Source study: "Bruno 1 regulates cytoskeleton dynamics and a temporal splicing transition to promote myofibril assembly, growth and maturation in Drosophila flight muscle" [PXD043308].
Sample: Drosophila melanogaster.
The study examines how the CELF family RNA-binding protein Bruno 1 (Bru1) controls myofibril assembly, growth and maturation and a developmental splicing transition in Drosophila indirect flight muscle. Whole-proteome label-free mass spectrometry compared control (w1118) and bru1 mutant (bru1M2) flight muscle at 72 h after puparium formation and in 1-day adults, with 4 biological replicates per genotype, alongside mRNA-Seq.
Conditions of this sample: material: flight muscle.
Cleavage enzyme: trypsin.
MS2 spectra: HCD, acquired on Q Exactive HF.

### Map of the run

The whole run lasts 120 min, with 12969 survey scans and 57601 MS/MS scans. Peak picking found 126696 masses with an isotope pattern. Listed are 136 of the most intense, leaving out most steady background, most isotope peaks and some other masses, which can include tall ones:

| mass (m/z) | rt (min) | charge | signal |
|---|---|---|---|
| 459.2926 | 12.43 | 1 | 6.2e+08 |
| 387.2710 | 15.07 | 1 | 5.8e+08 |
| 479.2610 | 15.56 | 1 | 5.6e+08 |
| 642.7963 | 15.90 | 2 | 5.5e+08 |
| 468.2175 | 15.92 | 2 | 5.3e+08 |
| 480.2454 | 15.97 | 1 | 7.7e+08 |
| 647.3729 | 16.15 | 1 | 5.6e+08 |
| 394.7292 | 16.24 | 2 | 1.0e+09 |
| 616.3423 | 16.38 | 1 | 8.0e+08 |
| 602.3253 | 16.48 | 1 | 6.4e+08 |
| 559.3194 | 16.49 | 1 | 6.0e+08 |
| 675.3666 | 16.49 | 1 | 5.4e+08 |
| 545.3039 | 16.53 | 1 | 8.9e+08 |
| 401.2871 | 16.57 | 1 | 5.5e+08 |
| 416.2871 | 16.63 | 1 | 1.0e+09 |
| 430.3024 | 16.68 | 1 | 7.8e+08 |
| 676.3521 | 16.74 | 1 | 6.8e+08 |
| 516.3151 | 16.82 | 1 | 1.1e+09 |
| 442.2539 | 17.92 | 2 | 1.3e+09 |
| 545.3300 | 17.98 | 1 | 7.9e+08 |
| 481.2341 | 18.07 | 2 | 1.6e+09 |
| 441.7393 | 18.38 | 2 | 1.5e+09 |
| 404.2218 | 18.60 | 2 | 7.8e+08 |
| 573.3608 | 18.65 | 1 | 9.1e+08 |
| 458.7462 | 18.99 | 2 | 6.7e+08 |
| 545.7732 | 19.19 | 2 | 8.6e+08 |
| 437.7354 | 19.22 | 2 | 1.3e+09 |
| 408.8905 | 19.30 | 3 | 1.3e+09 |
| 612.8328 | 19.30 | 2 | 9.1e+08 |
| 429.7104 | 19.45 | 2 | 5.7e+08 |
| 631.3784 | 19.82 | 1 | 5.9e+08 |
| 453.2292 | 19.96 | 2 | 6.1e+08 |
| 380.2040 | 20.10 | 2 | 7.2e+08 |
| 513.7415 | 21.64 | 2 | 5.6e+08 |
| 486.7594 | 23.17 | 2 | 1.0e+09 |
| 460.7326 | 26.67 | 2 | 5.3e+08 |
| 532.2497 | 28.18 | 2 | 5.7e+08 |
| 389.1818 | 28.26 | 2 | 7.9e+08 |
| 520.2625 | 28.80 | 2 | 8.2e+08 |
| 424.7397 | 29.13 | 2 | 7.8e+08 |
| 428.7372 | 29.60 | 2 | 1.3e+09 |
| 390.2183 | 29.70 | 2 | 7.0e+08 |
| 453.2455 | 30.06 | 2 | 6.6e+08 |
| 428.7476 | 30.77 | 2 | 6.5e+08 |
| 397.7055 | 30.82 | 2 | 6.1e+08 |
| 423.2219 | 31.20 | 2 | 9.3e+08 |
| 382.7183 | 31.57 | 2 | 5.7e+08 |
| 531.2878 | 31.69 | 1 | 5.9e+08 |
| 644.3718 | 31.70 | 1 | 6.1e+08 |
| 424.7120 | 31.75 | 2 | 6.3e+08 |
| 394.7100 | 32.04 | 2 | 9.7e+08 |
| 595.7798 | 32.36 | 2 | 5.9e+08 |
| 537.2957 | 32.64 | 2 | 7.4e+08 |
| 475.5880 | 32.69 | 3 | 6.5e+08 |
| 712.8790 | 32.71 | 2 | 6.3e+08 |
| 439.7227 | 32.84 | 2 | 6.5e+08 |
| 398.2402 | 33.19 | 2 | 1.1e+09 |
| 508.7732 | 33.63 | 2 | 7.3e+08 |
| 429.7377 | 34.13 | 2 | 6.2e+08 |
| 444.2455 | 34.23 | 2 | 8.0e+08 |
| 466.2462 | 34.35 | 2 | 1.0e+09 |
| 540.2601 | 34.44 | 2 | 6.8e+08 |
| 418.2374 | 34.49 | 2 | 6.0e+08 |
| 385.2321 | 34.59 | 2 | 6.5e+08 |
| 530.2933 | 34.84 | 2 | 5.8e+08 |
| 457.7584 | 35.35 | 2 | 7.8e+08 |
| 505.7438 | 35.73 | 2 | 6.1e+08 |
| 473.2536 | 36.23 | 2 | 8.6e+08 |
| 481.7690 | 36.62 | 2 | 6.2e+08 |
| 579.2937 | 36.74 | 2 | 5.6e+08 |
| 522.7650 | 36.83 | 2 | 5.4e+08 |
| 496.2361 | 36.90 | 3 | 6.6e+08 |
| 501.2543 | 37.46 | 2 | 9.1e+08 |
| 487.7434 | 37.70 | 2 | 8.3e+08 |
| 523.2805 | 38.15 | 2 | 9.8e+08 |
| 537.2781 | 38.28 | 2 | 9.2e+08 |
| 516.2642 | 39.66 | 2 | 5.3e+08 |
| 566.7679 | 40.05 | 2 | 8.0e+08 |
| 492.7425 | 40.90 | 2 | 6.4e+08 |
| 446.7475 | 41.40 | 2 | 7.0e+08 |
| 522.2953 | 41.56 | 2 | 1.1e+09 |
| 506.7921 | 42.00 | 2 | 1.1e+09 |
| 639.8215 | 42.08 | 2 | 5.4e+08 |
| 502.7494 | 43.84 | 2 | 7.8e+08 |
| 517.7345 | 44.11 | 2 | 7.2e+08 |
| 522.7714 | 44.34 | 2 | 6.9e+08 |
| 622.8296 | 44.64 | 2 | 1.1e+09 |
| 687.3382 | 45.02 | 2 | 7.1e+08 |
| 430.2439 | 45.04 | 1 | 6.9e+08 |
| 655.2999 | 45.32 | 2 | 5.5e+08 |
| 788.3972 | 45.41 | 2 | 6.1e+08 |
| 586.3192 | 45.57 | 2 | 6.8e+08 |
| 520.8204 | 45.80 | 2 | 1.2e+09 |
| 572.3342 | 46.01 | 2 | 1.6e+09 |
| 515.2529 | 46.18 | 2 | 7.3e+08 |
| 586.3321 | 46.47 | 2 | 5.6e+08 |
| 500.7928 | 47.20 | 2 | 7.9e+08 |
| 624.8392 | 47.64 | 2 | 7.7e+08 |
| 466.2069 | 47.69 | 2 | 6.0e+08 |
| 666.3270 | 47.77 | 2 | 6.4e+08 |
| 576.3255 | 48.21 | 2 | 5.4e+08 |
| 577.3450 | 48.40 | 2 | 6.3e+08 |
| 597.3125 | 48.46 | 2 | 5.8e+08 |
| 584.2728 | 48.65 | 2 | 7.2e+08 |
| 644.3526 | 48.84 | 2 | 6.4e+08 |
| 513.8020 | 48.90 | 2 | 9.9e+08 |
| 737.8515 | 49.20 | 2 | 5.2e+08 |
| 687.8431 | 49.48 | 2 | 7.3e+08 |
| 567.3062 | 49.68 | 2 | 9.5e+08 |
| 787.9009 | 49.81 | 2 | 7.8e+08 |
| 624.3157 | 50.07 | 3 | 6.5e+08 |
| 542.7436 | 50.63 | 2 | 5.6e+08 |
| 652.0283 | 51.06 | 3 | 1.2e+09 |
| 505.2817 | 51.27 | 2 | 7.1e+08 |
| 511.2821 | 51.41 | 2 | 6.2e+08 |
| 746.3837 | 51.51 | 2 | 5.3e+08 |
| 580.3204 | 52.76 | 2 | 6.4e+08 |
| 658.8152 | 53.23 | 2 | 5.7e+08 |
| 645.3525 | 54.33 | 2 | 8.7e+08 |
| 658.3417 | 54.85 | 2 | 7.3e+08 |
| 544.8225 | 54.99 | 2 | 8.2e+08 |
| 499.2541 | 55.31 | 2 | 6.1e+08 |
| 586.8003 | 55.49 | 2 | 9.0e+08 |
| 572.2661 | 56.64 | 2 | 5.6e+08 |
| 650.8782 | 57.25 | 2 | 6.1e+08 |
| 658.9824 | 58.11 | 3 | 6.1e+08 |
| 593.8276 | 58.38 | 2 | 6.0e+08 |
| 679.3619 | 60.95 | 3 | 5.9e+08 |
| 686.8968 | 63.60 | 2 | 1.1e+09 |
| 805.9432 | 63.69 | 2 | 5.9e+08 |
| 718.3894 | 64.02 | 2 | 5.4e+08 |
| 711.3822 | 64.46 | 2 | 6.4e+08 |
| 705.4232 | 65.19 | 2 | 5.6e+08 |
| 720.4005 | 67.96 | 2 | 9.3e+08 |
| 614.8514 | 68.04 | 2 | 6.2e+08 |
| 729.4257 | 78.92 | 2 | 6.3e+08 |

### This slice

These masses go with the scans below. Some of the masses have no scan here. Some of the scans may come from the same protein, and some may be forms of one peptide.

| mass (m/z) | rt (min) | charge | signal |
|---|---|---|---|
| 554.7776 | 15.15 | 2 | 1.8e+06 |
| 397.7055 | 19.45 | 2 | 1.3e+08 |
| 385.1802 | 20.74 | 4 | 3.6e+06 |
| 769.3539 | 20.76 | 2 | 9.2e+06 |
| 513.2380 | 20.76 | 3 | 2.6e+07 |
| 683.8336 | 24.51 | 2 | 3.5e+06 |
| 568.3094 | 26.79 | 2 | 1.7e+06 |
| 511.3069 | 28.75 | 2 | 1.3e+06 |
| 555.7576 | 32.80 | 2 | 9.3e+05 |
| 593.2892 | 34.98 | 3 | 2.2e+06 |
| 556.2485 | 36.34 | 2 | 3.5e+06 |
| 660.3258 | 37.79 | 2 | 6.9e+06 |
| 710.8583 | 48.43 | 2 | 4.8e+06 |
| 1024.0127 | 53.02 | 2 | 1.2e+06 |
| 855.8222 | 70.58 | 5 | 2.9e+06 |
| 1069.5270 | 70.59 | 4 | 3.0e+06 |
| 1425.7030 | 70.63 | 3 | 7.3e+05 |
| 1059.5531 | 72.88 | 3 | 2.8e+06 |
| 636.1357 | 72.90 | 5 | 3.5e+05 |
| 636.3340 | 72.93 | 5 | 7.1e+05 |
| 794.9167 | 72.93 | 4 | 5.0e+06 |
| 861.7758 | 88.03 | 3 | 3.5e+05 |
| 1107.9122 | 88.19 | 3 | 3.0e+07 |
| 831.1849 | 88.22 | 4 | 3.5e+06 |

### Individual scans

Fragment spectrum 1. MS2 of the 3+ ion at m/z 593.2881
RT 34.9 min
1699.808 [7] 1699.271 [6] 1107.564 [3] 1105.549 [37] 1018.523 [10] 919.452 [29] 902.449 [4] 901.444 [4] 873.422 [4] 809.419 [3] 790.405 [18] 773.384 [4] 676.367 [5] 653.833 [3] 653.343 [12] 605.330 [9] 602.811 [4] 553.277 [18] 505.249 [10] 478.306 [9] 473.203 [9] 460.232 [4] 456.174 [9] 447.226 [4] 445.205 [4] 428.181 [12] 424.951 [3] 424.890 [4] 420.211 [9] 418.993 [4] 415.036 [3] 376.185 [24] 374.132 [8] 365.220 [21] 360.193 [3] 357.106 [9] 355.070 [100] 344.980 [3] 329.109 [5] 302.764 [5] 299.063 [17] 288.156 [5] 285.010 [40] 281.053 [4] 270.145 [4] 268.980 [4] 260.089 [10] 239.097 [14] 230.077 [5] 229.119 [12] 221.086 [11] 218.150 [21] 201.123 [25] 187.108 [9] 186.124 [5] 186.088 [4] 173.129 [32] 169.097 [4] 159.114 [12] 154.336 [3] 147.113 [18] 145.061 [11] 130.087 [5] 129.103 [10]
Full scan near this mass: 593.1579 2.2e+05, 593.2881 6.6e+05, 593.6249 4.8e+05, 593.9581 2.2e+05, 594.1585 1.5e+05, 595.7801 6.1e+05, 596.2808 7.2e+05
Best match: SGDNVTVSVENAK[+57.0215]SGEK (90%)
Protein: Dihydrolipoyl dehydrogenase (Dld, Q9VVL7)
Explained peaks: y_1-H2O+ = 129.103, y_1-NH3+ = 130.087, b_2+ = 145.061, y_1+ = 147.113, b_3+ = 260.089, int. TVS-H2O = 270.145, int. TVS = 288.156, b_4-NH3+ = 357.106, b_4+ = 374.132, y_4+ = 420.211, a_5+ = 445.205, b_5-NH3+ = 456.174, y_8++ = 460.232, b_5+ = 473.203, y_10++ = 553.277, y_11++ = 602.811, y_5+ = 605.330, y_12++ = 653.343, y_6+ = 676.367, y_7-NH3+ = 773.384, y_7+ = 790.405, y_8-H2O+ = 901.444, y_8-H2O+ isotope = 902.449, y_8+ = 919.452, y_9+ = 1018.523, y_10+ = 1105.549

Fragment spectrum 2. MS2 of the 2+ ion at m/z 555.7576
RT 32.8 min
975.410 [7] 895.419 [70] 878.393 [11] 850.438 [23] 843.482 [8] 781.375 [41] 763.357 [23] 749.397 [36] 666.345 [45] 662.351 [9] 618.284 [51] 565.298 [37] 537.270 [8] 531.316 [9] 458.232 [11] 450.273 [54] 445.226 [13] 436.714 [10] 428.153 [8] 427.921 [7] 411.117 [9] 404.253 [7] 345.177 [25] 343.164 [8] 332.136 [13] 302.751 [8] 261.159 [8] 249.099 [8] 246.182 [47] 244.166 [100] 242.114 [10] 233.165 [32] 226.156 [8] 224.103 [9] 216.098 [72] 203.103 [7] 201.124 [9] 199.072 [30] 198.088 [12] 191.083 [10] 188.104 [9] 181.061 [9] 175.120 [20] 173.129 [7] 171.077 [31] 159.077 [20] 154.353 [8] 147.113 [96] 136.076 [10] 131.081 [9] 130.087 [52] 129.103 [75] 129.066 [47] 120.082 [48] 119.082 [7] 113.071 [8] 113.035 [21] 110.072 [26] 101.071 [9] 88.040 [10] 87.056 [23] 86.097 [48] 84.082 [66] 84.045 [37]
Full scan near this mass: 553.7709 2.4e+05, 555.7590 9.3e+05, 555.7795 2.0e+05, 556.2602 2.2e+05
Best match: TNNDTDGFVK (99%)
Protein: Dihydrolipoyl dehydrogenase (Dld, Q9VVL7)
Explained peaks: immonium K-NH3 = 84.082, immonium N = 87.056, immonium D = 88.040, immonium F = 120.082, y_1-H2O+ = 129.103, y_1-NH3+ = 130.087, y_1+ = 147.113, a_2+ = 188.104, b_2-H2O+ = 198.088, b_2-NH3+ = 199.072, b_2+ = 216.098, y_2+ = 246.182, y_4+ = 450.273, y_5+ = 565.298, y_6+ = 666.345, y_7-H2O+ = 763.357, y_7+ = 781.375, y_8-NH3+ = 878.393, y_8+ = 895.419

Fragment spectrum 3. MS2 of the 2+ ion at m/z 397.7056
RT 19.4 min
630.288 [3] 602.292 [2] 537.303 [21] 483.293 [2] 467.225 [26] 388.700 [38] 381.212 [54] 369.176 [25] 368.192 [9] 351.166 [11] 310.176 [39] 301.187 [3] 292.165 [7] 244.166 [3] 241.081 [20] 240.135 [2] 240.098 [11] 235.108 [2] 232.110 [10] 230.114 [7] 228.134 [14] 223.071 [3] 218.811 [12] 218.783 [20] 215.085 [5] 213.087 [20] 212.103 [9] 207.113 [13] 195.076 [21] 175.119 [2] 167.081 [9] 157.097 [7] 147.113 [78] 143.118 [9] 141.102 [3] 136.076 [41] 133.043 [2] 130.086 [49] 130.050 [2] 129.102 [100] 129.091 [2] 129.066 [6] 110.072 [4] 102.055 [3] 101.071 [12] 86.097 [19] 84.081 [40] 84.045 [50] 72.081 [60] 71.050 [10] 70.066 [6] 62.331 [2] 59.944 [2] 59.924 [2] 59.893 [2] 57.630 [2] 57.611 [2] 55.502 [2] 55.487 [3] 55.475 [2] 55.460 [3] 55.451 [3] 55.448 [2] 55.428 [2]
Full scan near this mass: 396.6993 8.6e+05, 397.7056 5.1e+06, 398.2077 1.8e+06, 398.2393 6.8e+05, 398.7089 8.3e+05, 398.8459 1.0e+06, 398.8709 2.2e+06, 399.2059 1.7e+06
Best match: QEGVAYK (98%)
Protein: Dihydrolipoyl dehydrogenase (Dld, Q9VVL7)
Explained peaks: immonium V = 72.081, immonium E-H2O = 84.045, immonium K-NH3 = 84.081, a_1+ = 101.071, immonium E = 102.055, y_1-H2O+ = 129.102, y_1-NH3+ = 130.086, immonium Y = 136.076, y_1+ = 147.113, int. GV = 157.097, int. AY-CO = 207.113, int. GVA = 228.134, a_2+ = 230.114, int. AY = 235.108, b_2-H2O+ = 240.098, b_2-NH3+ = 241.081, y_2-H2O+ = 292.165, y_2+ = 310.176, y_3+ = 381.212, precursor-H2O++ = 388.700, b_5-H2O+ = 467.225, y_5+ = 537.303, b_6-H2O+ = 630.288

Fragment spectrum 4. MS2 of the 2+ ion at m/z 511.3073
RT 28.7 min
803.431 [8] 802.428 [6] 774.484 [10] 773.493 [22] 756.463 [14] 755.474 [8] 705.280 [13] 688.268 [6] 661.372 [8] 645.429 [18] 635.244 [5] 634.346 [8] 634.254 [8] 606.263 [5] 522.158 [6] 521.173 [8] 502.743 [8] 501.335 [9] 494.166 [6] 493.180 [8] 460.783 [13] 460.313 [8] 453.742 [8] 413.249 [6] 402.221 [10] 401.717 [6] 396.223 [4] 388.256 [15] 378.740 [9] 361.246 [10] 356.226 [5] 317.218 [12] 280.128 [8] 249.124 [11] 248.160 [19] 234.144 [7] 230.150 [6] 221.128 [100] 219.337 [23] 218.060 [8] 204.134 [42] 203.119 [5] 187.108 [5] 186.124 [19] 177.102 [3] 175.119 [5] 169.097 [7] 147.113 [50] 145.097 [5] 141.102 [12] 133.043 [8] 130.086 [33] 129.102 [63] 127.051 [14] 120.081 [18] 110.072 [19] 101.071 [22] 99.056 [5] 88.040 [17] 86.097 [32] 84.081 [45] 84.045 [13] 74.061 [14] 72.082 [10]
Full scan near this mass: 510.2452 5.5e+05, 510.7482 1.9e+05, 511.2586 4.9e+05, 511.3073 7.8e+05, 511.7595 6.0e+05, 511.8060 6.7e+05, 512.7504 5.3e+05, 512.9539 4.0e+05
Best match: TFQK[+57.0215]VLTK (90%)
Protein: Dihydrolipoyl dehydrogenase (Dld, Q9VVL7)
Explained peaks: immonium V = 72.082, a_1+ = 74.061, immonium Q-NH3 = 84.045, immonium K-NH3 = 84.081, immonium L/I = 86.097, immonium Q = 101.071, immonium F = 120.081, y_1-H2O+ = 129.102, y_1-NH3+ = 130.086, y_1+ = 147.113, a_2+ = 221.128, y_2-H2O+ = 230.150, y_2+ = 248.160, b_2+ = 249.124, y_3+ = 361.246, y_6-NH3++ = 378.740, int. QK[+57.0215]V = 413.249, y_4+ = 460.313, y_7++ = 460.783, y_5+ = 645.429, b_5+ = 661.372, y_6-H2O+ = 755.474, y_6-NH3+ = 756.463, y_6+ = 773.493

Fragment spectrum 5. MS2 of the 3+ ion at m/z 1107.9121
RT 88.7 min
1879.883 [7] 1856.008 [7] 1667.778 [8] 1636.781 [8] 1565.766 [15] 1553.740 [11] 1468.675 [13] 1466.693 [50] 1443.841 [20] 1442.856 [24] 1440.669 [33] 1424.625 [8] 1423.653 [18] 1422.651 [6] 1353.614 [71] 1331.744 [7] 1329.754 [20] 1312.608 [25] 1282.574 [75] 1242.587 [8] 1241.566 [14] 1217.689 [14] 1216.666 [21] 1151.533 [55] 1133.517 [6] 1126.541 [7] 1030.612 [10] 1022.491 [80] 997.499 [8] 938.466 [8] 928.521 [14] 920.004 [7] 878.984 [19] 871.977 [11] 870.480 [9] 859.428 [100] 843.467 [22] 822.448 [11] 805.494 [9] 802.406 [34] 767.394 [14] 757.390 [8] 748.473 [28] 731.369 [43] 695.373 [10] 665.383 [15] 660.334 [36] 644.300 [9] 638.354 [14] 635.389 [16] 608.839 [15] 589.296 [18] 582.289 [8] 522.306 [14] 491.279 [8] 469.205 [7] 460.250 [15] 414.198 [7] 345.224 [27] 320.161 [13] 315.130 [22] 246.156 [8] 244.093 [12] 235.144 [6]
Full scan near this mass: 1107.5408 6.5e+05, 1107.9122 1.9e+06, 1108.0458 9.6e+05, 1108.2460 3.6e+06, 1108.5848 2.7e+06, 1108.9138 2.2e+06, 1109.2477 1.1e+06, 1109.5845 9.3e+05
Best match: ILGTHIIGPGAGELINEAVLAMEYGAAAEDVAR (99%)
Protein: Dihydrolipoyl dehydrogenase (Dld, Q9VVL7)
Explained peaks: int. NE = 244.093, y_2+ = 246.156, int. NEA = 315.130, y_3+ = 345.224, int. NEAV = 414.198, y_4+ = 460.250, b_5+ = 522.306, y_5+ = 589.296, b_13++ = 608.839, b_6+ = 635.389, y_6+ = 660.334, b_14++ = 665.383, y_7+ = 731.369, b_7+ = 748.473, y_8+ = 802.406, b_8+ = 805.494, b_17++ = 843.467, y_9+ = 859.428, b_18-NH3++ = 870.480, b_18++ = 878.984, b_19-NH3++ = 920.004, b_19++ = 928.521, y_10+ = 1022.491, b_11+ = 1030.612, y_11-H2O+ = 1133.517, y_11+ = 1151.533, b_13+ = 1216.666, y_12+ = 1282.574, b_14+ = 1329.754, y_13+ = 1353.614, y_14+ = 1466.693, y_15+ = 1565.766, y_18+ = 1879.883

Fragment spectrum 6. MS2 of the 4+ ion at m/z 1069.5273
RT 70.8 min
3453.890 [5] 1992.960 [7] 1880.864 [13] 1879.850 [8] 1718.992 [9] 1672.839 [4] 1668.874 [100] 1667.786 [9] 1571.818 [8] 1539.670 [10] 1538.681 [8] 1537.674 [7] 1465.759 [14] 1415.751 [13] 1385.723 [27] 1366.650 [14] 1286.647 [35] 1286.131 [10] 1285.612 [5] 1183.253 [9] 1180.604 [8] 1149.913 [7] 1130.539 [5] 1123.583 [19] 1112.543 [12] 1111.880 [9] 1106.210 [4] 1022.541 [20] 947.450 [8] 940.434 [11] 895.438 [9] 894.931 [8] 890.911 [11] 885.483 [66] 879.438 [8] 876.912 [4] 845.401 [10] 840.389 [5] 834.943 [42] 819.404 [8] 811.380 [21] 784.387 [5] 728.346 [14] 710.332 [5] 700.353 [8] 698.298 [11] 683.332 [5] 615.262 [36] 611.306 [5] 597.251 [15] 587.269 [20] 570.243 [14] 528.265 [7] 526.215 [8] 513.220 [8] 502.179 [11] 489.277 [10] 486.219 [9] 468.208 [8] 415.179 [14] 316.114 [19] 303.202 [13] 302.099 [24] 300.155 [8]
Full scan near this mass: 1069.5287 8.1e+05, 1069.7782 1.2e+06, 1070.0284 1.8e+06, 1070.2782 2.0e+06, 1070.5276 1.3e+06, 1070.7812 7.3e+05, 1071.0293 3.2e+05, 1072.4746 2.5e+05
Best match: AEDEGLITIEGINGGHVHIDYNC[+57.0215]VPSVVYTHPEVAWVGK (90%)
Protein: Dihydrolipoyl dehydrogenase (Dld, Q9VVL7)
Explained peaks: int. EGL = 300.155, int. DEG = 302.099, y_3+ = 303.202, b_3+ = 316.114, int. DEGL = 415.179, y_4+ = 489.277, b_5+ = 502.179, a_6+ = 587.269, b_6-H2O+ = 597.251, b_6+ = 615.262, a_7+ = 700.353, b_7-H2O+ = 710.332, b_7+ = 728.346, b_8-H2O+ = 811.380, y_15++ = 834.943, y_8+ = 885.483, y_9+ = 1022.541, y_30+++ = 1111.880, y_10+ = 1123.583, y_32+++ = 1183.253, y_11+ = 1286.647, y_12+ = 1385.723, y_14+ = 1571.818, y_15+ = 1668.874

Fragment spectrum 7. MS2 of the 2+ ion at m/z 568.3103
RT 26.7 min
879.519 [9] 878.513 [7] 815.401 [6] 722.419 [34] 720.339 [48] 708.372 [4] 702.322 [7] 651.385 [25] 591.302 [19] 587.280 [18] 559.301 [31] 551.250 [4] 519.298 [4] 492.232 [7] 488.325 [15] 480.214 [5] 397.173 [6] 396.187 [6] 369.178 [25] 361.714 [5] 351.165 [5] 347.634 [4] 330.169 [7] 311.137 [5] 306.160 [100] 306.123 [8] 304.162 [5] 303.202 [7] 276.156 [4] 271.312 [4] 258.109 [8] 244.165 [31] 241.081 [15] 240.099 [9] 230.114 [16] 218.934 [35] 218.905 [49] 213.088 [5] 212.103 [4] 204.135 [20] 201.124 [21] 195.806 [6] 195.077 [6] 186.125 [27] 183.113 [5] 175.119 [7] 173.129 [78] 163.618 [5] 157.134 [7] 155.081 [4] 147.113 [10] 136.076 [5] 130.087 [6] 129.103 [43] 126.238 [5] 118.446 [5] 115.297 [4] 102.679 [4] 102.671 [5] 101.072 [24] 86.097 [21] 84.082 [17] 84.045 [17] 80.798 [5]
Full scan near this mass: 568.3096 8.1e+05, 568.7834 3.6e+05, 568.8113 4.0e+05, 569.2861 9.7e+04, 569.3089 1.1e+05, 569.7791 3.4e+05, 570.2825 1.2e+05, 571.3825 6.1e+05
Compared with scan 3, the neutral mass is about 341.21 Da heavier. Shared peaks include scan 3's y_1+. Moved by the same mass: that scan's y_2+ to 651.385 (y_5+ here), y_3+ to 722.419 (y_6+ here), y_5+ to 878.513 (y_8+ here).
Best match: QEGVAYK[+57.0215]VGK (90%)
Protein: Dihydrolipoyl dehydrogenase (Dld, Q9VVL7)
Explained peaks: immonium E-H2O = 84.045, immonium K-NH3 = 84.082, a_1+ = 101.072, y_1-H2O+ = 129.103, y_1-NH3+ = 130.087, immonium Y = 136.076, y_1+ = 147.113, y_2-H2O+ = 186.125, y_2+ = 204.135, a_2+ = 230.114, b_2-H2O+ = 240.099, b_2-NH3+ = 241.081, b_2+ = 258.109, y_3+ = 303.202, y_6++ = 361.714, b_4-H2O+ = 396.187, b_4-NH3+ = 397.173, y_4+ = 488.325, int. VAYK[+57.0215] = 519.298, precursor-H2O++ = 559.301, y_5+ = 651.385, y_6+ = 722.419, b_7-H2O+ = 815.401, y_8+ = 878.513

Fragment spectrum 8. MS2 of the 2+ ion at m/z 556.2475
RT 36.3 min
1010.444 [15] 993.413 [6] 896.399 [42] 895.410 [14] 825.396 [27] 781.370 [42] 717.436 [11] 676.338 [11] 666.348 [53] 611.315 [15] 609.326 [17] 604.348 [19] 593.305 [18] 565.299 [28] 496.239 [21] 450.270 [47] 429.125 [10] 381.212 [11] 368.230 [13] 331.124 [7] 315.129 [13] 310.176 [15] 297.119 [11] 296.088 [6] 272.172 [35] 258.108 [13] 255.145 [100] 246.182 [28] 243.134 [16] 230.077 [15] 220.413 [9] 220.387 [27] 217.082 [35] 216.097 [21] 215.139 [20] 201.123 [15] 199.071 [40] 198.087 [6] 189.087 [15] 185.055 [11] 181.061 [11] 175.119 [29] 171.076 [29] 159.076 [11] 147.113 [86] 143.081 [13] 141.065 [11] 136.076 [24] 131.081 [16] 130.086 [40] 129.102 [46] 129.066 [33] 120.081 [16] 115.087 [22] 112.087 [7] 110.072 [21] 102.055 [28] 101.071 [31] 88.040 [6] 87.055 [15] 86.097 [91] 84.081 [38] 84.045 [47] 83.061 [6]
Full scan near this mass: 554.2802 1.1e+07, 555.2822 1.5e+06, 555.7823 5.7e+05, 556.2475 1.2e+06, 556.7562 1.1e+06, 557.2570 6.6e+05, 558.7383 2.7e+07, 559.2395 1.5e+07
Compared with scan 2, this peptide measures about 0.98 Da heavier. Recurring here: scan 2's b_2+, y_1+, y_2+, y_4+, y_5+, y_6+ and y_7+. Shifted by that mass: that scan's y_8+ to 896.399.
Best match: TNN[+0.9840]DTDGFVK (90%); or TN[+0.9840]NDTDGFVK (5%)
Protein: Dihydrolipoyl dehydrogenase (Dld, Q9VVL7)
Explained peaks, assuming the first: immonium K-NH3 = 84.081, immonium N = 87.055, immonium D = 88.040, immonium F = 120.081, y_1-H2O+ = 129.102, y_1-NH3+ = 130.086, y_1+ = 147.113, b_2-H2O+ = 198.087, b_2-NH3+ = 199.071, b_2+ = 216.097, y_2+ = 246.182, b_3+ = 331.124, b_4-NH3+ = 429.125, y_4+ = 450.270, y_5+ = 565.299, y_6+ = 666.348, y_7+ = 781.370, y_8+ = 896.399, y_9-NH3+ = 993.413, y_9+ = 1010.444

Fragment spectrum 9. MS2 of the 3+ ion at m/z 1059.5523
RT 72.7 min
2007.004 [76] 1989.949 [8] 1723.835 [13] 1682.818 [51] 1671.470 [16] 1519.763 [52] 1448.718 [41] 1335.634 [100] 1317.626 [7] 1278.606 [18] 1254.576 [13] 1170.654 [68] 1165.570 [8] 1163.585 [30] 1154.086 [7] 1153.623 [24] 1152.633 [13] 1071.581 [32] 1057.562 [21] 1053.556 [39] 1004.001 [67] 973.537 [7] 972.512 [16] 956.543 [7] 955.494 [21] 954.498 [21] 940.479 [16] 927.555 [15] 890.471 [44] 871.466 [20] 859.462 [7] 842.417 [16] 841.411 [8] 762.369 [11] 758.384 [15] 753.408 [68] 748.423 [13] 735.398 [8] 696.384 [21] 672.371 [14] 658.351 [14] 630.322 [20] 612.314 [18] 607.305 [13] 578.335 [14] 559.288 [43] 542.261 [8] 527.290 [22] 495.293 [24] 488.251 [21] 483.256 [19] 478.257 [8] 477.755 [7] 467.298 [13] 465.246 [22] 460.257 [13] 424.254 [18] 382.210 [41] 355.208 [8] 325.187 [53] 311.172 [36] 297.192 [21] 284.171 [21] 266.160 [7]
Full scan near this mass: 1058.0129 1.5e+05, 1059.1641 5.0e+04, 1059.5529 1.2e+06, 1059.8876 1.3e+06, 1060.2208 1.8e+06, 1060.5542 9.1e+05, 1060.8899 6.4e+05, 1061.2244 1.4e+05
Best match: IPVNATFQTVVPNIYAIGDC[+57.0215]IHGPMLAHK (99%)
Protein: Dihydrolipoyl dehydrogenase (Dld, Q9VVL7)
Explained peaks: y_2-H2O+ = 266.160, y_2+ = 284.171, int. PVN = 311.172, int. PNI = 325.187, y_3+ = 355.208, int. PVNA = 382.210, b_4+ = 424.254, a_5+ = 467.298, b_5-NH3+ = 478.257, int. PVNAT = 483.256, int. PNIY = 488.251, b_5+ = 495.293, int. PNIYA = 559.288, b_6-H2O+ = 578.335, int. PVNATF = 630.322, int. PNIYAI = 672.371, y_6+ = 696.384, y_7+ = 753.408, b_8+ = 871.466, y_8+ = 890.471, b_9-H2O+ = 954.498, b_9-NH3+ = 955.494, b_9+ = 972.512, y_18++ = 1004.001, b_10+ = 1071.581, b_11-H2O+ = 1152.633, b_11-NH3+ = 1153.623, y_10+ = 1163.585, b_11+ = 1170.654, y_11+ = 1278.606, y_12-H2O+ = 1317.626, y_12+ = 1335.634, y_13+ = 1448.718, y_14+ = 1519.763, y_15+ = 1682.818, y_18-NH3+ = 1989.949, y_18+ = 2007.004

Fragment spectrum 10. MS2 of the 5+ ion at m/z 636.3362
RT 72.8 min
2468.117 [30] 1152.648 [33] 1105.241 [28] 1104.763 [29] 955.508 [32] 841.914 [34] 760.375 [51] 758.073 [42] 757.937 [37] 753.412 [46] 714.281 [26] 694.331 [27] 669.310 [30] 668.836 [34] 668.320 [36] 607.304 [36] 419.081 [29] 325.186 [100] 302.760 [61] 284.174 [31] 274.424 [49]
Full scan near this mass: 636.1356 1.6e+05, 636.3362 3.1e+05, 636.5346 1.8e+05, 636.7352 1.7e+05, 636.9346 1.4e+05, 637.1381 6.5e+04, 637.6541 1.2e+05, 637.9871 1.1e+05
Best match: IPVNATFQTVVPNIYAIGDC[+57.0215]IHGPMLAHK at M+1 (55%)
Protein: Dihydrolipoyl dehydrogenase (Dld, Q9VVL7), if the peptide is right
Explained peaks: y_2+ = 284.174, int. PNI = 325.186, y_12++ = 668.320, y_7+ = 753.412, y_14++ = 760.375, y_15++ = 841.914, b_11-H2O+ = 1152.648

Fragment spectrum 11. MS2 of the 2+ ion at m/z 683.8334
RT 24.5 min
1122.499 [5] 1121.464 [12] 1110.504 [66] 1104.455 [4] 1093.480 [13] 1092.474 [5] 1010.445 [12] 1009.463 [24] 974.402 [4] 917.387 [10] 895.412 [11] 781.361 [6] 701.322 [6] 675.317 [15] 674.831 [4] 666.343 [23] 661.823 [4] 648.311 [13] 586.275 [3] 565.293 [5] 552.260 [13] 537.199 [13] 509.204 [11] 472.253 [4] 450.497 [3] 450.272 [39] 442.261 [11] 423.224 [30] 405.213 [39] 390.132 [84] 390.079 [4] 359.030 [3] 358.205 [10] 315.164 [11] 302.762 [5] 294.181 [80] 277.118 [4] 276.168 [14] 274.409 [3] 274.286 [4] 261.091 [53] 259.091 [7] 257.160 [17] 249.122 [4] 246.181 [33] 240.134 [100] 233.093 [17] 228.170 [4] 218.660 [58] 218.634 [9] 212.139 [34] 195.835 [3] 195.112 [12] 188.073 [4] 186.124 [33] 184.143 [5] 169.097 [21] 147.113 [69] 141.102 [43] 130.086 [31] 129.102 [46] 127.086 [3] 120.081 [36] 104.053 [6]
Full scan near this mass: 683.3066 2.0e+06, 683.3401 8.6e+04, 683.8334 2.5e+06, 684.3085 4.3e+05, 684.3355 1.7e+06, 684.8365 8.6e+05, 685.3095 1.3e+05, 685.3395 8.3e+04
Compared with scan 2, the neutral mass is about 256.15 Da heavier. The peaks in common include that scan's y_1+, y_2+, y_4+, y_5+, y_6+, y_7+ and y_8+. Shifted by that mass: scan 2's b_2+ to 472.253 (b_4+ here).
Best match: AK[+57.0215]TNNDTDGFVK (75%)
Protein: Dihydrolipoyl dehydrogenase (Dld, Q9VVL7), if the peptide is right
Explained peaks: immonium F = 120.081, y_1-H2O+ = 129.102, y_1-NH3+ = 130.086, y_1+ = 147.113, y_2-H2O+ = 228.170, b_2-NH3+ = 240.134, y_2+ = 246.181, b_2+ = 257.160, b_3+ = 358.205, y_4+ = 450.272, b_4+ = 472.253, y_5+ = 565.293, y_11++ = 648.311, y_6+ = 666.343, precursor-H2O++ = 674.831, precursor-NH3++ = 675.317, b_6+ = 701.322, y_7+ = 781.361, y_8+ = 895.412, b_8+ = 917.387, b_9+ = 974.402, y_9+ = 1009.463, y_10-NH3+ = 1093.480, b_10-NH3+ = 1104.455, y_10+ = 1110.504, b_10+ = 1121.464

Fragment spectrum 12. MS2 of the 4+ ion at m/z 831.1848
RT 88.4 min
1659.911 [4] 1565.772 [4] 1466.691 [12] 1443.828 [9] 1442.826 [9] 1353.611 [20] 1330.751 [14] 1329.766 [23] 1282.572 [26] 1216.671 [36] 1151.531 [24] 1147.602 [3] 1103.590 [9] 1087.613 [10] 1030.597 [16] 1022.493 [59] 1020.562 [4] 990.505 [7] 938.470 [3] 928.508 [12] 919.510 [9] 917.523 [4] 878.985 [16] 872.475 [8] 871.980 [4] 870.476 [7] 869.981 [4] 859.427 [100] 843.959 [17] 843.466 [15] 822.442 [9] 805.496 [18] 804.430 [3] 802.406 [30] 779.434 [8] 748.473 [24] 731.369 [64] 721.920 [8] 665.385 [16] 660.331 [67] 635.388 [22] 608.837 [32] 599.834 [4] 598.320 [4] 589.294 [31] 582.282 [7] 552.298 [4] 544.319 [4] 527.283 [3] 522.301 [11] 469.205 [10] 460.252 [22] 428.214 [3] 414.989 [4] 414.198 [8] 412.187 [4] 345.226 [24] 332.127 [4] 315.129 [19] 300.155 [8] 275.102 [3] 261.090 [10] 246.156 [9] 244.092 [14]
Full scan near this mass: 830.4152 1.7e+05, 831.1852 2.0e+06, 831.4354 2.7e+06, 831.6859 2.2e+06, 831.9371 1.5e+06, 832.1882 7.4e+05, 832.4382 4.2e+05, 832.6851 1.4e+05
Same neutral mass as scan 5, at another charge and at about the same time. The peaks in common include scan 5's y_8+, y_9+, y_10+, y_11+, y_12+, y_13+, y_14+ and y_15+.
Best match: ILGTHIIGPGAGELINEAVLAMEYGAAAEDVAR (99%)
Protein: Dihydrolipoyl dehydrogenase (Dld, Q9VVL7)
Explained peaks: int. NE = 244.092, y_2+ = 246.156, int. ME = 261.090, int. GEL = 300.155, int. NEA = 315.129, int. AME = 332.127, y_3+ = 345.226, int. NEAV = 414.198, int. INEA = 428.214, y_4+ = 460.252, b_5+ = 522.301, b_12++ = 544.319, y_5+ = 589.294, b_13-H2O++ = 599.834, b_13++ = 608.837, b_6+ = 635.388, y_6+ = 660.331, b_14++ = 665.385, b_15++ = 721.920, y_7+ = 731.369, b_7+ = 748.473, y_8+ = 802.406, b_8+ = 805.496, b_17++ = 843.466, y_9+ = 859.427, b_18-H2O++ = 869.981, b_18-NH3++ = 870.476, b_18++ = 878.985, b_19-H2O++ = 919.510, b_19++ = 928.508, y_10+ = 1022.493, b_11+ = 1030.597, b_12+ = 1087.613, y_11+ = 1151.531, b_13+ = 1216.671, y_12+ = 1282.572, b_14+ = 1329.766, y_13+ = 1353.611, b_15+ = 1442.826, b_15+ isotope = 1443.828, y_14+ = 1466.691, y_15+ = 1565.772

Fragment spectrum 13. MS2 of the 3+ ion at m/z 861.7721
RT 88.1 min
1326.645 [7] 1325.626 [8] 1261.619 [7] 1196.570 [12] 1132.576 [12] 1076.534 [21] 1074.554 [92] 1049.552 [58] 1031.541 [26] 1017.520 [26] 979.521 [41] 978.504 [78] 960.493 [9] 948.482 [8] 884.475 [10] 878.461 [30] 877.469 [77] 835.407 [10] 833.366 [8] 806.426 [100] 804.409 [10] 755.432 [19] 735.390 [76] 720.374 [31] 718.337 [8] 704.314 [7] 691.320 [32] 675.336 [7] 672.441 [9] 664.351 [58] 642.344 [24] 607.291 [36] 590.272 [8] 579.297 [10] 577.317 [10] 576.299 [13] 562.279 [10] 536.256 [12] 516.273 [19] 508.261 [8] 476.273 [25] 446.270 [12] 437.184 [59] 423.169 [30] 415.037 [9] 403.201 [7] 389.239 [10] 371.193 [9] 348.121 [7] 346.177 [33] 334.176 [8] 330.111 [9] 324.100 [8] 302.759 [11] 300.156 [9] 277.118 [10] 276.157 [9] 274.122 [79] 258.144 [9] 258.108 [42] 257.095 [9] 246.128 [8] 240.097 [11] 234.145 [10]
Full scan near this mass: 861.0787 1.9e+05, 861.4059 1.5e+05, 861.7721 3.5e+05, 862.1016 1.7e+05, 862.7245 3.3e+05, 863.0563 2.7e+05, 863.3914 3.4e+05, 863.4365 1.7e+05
Best match: LGAEVTAIEFM[+15.9949]DTIGGVGIDNEVSK at M+2 (90%)
Protein: Dihydrolipoyl dehydrogenase (Dld, Q9VVL7)
Explained peaks: y_2+ = 234.145, b_4+ = 371.193, y_5+ = 576.299, b_7+ = 642.344, y_6+ = 691.320, b_8+ = 755.432, y_7+ = 804.409, b_9+ = 884.475, y_9+ = 960.493, y_10+ = 1017.520, b_10+ = 1031.541, y_11+ = 1074.554

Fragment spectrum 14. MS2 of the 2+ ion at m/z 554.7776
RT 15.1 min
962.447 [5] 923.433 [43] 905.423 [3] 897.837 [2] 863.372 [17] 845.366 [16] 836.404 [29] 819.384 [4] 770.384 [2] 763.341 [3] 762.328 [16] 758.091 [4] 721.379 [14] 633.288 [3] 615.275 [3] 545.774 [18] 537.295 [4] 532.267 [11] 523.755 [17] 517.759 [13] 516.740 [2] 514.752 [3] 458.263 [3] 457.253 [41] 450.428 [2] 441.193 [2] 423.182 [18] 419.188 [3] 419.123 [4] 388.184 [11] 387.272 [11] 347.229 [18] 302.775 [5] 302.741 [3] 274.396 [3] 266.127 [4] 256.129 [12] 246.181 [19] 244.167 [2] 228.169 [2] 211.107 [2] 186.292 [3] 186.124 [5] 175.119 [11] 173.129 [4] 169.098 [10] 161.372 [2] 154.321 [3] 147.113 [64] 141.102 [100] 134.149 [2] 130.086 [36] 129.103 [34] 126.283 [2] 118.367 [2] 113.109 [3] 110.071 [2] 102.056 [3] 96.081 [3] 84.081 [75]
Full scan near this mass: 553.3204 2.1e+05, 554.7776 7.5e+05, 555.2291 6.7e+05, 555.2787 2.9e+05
Best match: K[+57.0215]SDGSTETVK (85%); or [+57.0215]-KSDGSTETVK (5%)
Protein: Dihydrolipoyl dehydrogenase (Dld, Q9VVL7)
Explained peaks, assuming the first: immonium K-NH3 = 84.081, immonium E = 102.056, y_1-H2O+ = 129.103, y_1-NH3+ = 130.086, y_1+ = 147.113, y_2-H2O+ = 228.169, y_2+ = 246.181, b_2-NH3+ = 256.129, y_3+ = 347.229, b_3+ = 388.184, b_8-H2O++ = 423.182, y_4-H2O+ = 458.263, precursor-H2O++ = 545.774, b_6-H2O+ = 615.275, b_6+ = 633.288, y_7+ = 721.379, b_7+ = 762.328, y_8-NH3+ = 819.384, y_8+ = 836.404, b_8-H2O+ = 845.366, b_8+ = 863.372, y_9-H2O+ = 905.423, y_9+ = 923.433, b_9+ = 962.447

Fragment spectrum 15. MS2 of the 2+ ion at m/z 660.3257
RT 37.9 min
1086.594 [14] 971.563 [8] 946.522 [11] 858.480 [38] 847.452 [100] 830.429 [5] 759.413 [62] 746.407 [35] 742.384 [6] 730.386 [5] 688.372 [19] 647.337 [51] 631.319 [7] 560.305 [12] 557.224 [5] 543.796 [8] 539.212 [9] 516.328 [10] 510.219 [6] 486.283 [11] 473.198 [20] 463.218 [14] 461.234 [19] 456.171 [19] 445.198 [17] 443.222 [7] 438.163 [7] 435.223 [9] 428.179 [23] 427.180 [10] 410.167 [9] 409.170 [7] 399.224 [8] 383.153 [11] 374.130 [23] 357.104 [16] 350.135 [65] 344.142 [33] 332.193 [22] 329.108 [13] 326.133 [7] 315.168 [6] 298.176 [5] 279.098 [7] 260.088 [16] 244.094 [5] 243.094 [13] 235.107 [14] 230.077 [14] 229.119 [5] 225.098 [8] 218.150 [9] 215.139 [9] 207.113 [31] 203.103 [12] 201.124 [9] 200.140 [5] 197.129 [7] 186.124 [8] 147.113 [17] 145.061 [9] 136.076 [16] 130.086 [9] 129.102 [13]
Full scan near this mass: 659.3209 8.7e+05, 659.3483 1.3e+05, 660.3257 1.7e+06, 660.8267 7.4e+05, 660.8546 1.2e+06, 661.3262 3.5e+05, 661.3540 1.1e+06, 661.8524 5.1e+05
Compared with scan 1, the neutral mass is about 458.21 Da lighter. Recurring here: scan 1's b_2+, b_3+, b_4+, b_5+ and y_1+. Moved by the same mass: that scan's y_7+ to 332.193 (y_3+ here), y_9+ to 560.305 (y_5+ here), y_10+ to 647.337 (y_6+ here).
Best match: SGDNVTVSVENAK (99%)
Protein: Dihydrolipoyl dehydrogenase (Dld, Q9VVL7)
Explained peaks: y_1-H2O+ = 129.102, y_1-NH3+ = 130.086, b_2+ = 145.061, y_1+ = 147.113, y_2-H2O+ = 200.140, y_2-NH3+ = 201.124, y_2+ = 218.150, int. VE = 229.119, int. DN = 230.077, int. EN = 244.094, b_3+ = 260.088, y_3-NH3+ = 315.168, y_3+ = 332.193, b_4-NH3+ = 357.104, b_4+ = 374.130, y_4-H2O+ = 443.222, b_5-NH3+ = 456.171, y_4+ = 461.234, b_5+ = 473.198, b_6-NH3+ = 557.224, y_5+ = 560.305, y_6+ = 647.337, y_7+ = 746.407, y_8-NH3+ = 830.429, y_8+ = 847.452, y_9+ = 946.522

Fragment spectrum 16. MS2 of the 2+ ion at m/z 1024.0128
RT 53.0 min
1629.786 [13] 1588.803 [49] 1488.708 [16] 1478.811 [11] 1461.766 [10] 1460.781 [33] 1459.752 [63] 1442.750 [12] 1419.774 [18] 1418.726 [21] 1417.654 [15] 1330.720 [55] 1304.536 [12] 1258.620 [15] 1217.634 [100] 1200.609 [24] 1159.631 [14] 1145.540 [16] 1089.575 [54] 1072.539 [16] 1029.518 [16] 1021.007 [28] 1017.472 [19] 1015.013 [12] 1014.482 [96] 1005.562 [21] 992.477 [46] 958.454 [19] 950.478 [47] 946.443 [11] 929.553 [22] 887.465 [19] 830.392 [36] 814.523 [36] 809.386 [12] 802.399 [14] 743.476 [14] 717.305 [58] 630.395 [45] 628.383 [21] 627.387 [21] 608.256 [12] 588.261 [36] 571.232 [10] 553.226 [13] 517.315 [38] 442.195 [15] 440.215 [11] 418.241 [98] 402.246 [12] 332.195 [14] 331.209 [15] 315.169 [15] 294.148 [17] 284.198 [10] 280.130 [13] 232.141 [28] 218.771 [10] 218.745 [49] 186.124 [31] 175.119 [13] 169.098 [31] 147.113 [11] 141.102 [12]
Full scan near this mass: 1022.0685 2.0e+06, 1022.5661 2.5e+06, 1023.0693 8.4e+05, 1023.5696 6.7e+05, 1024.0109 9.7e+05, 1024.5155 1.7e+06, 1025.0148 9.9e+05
Best match: SGEK[+57.0215]EEIQC[+57.0215]DALLVSVGR (75%)
Protein: Dihydrolipoyl dehydrogenase (Dld, Q9VVL7), if the peptide is right
Explained peaks: y_1+ = 175.119, y_2+ = 232.141, int. EK[+57.0215] = 315.169, y_3+ = 331.209, y_4+ = 418.241, b_4-NH3+ = 442.195, y_5+ = 517.315, b_5-NH3+ = 571.232, b_5+ = 588.261, b_10-H2O++ = 608.256, y_6+ = 630.395, b_6+ = 717.305, y_7+ = 743.476, a_7+ = 802.399, y_8+ = 814.523, b_7+ = 830.392, y_15++ = 887.465, y_9+ = 929.553, b_8+ = 958.454, precursor-H2O++ = 1015.013, y_10-NH3+ = 1072.539, y_10+ = 1089.575, y_11-NH3+ = 1200.609, y_11+ = 1217.634, b_11+ = 1304.536, y_12+ = 1330.720, y_13-NH3+ = 1442.750, y_13+ = 1459.752, y_14+ = 1588.803, b_14+ = 1629.786

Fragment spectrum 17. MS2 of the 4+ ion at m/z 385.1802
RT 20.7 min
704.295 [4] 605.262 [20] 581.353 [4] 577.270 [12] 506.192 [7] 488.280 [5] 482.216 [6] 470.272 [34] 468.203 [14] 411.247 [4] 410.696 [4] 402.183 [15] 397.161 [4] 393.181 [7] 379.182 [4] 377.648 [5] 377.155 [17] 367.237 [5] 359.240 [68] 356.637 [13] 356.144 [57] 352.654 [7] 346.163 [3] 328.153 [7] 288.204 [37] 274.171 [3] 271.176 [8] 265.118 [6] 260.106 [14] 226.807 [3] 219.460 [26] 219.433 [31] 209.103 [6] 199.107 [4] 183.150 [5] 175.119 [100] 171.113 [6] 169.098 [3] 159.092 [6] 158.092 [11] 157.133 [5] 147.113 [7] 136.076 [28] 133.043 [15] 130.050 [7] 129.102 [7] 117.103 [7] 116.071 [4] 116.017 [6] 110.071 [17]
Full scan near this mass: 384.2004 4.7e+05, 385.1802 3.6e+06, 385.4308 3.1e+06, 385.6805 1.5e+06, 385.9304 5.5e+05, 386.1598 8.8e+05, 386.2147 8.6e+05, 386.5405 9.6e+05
Best match: VC[+57.0215]HAHPTC[+57.0215]SEALR (99%)
Protein: Dihydrolipoyl dehydrogenase (Dld, Q9VVL7)
Explained peaks: immonium H = 110.071, immonium C(cam) = 133.043, y_1-NH3+ = 158.092, int. PT-CO = 171.113, y_1+ = 175.119, int. PT = 199.107, int. HA = 209.103, b_2+ = 260.106, y_2-NH3+ = 271.176, y_2+ = 288.204, int. HAH = 346.163, y_3+ = 359.240, b_7-H2O++ = 393.181, b_3+ = 397.161, b_7++ = 402.183, b_4+ = 468.203, y_4-H2O+ = 470.272, y_4+ = 488.280, int. C[+57.0215]HAH = 506.192, a_5+ = 577.270, b_5+ = 605.262

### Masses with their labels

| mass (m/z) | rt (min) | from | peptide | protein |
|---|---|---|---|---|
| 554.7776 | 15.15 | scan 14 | K[+57.0215]SDGSTETVK (site uncertain) | Dld |
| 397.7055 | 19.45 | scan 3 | QEGVAYK | Dld |
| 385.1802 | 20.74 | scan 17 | VC[+57.0215]HAHPTC[+57.0215]SEALR | Dld |
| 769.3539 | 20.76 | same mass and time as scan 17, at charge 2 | VC[+57.0215]HAHPTC[+57.0215]SEALR | Dld |
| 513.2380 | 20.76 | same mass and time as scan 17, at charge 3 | VC[+57.0215]HAHPTC[+57.0215]SEALR | Dld |
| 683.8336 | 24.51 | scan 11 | AK[+57.0215]TNNDTDGFVK (uncertain) | Dld, if the peptide is right |
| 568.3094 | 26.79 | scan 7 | QEGVAYK[+57.0215]VGK | Dld |
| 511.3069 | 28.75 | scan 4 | TFQK[+57.0215]VLTK | Dld |
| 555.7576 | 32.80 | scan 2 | TNNDTDGFVK | Dld |
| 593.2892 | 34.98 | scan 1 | SGDNVTVSVENAK[+57.0215]SGEK | Dld |
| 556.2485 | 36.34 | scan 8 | TNN[+0.9840]DTDGFVK (site uncertain) | Dld |
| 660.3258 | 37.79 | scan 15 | SGDNVTVSVENAK | Dld |
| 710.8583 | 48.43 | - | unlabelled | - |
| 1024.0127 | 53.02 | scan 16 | SGEK[+57.0215]EEIQC[+57.0215]DALLVSVGR (uncertain) | Dld, if the peptide is right |
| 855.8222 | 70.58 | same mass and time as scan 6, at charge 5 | AEDEGLITIEGINGGHVHIDYNC[+57.0215]VPSVVYTHPEVAWVGK | Dld |
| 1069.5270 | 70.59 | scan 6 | AEDEGLITIEGINGGHVHIDYNC[+57.0215]VPSVVYTHPEVAWVGK | Dld |
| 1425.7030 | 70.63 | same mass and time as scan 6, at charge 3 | AEDEGLITIEGINGGHVHIDYNC[+57.0215]VPSVVYTHPEVAWVGK | Dld |
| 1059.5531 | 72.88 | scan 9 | IPVNATFQTVVPNIYAIGDC[+57.0215]IHGPMLAHK | Dld |
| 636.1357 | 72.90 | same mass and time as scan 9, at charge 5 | IPVNATFQTVVPNIYAIGDC[+57.0215]IHGPMLAHK | Dld |
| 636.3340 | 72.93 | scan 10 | IPVNATFQTVVPNIYAIGDC[+57.0215]IHGPMLAHK at M+1 (uncertain) | Dld, if the peptide is right |
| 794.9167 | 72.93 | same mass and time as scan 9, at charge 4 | IPVNATFQTVVPNIYAIGDC[+57.0215]IHGPMLAHK | Dld |
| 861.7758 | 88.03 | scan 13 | LGAEVTAIEFM[+15.9949]DTIGGVGIDNEVSK at M+2 | Dld |
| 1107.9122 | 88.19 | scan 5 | ILGTHIIGPGAGELINEAVLAMEYGAAAEDVAR | Dld |
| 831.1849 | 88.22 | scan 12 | ILGTHIIGPGAGELINEAVLAMEYGAAAEDVAR | Dld |

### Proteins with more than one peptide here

- Scans 1, 2, 3, 4, 5, 6, 7, 8, 9, 12, 13, 14, 15 and 17: 12 peptides of Dihydrolipoyl dehydrogenase (Dld, Q9VVL7). These scans cover residues 162-171, 231-263, 280-296, 332-399, 406-415, 426-435 and 445-490 of its 504 residues. Scans 10, 11 and 16 may belong here too.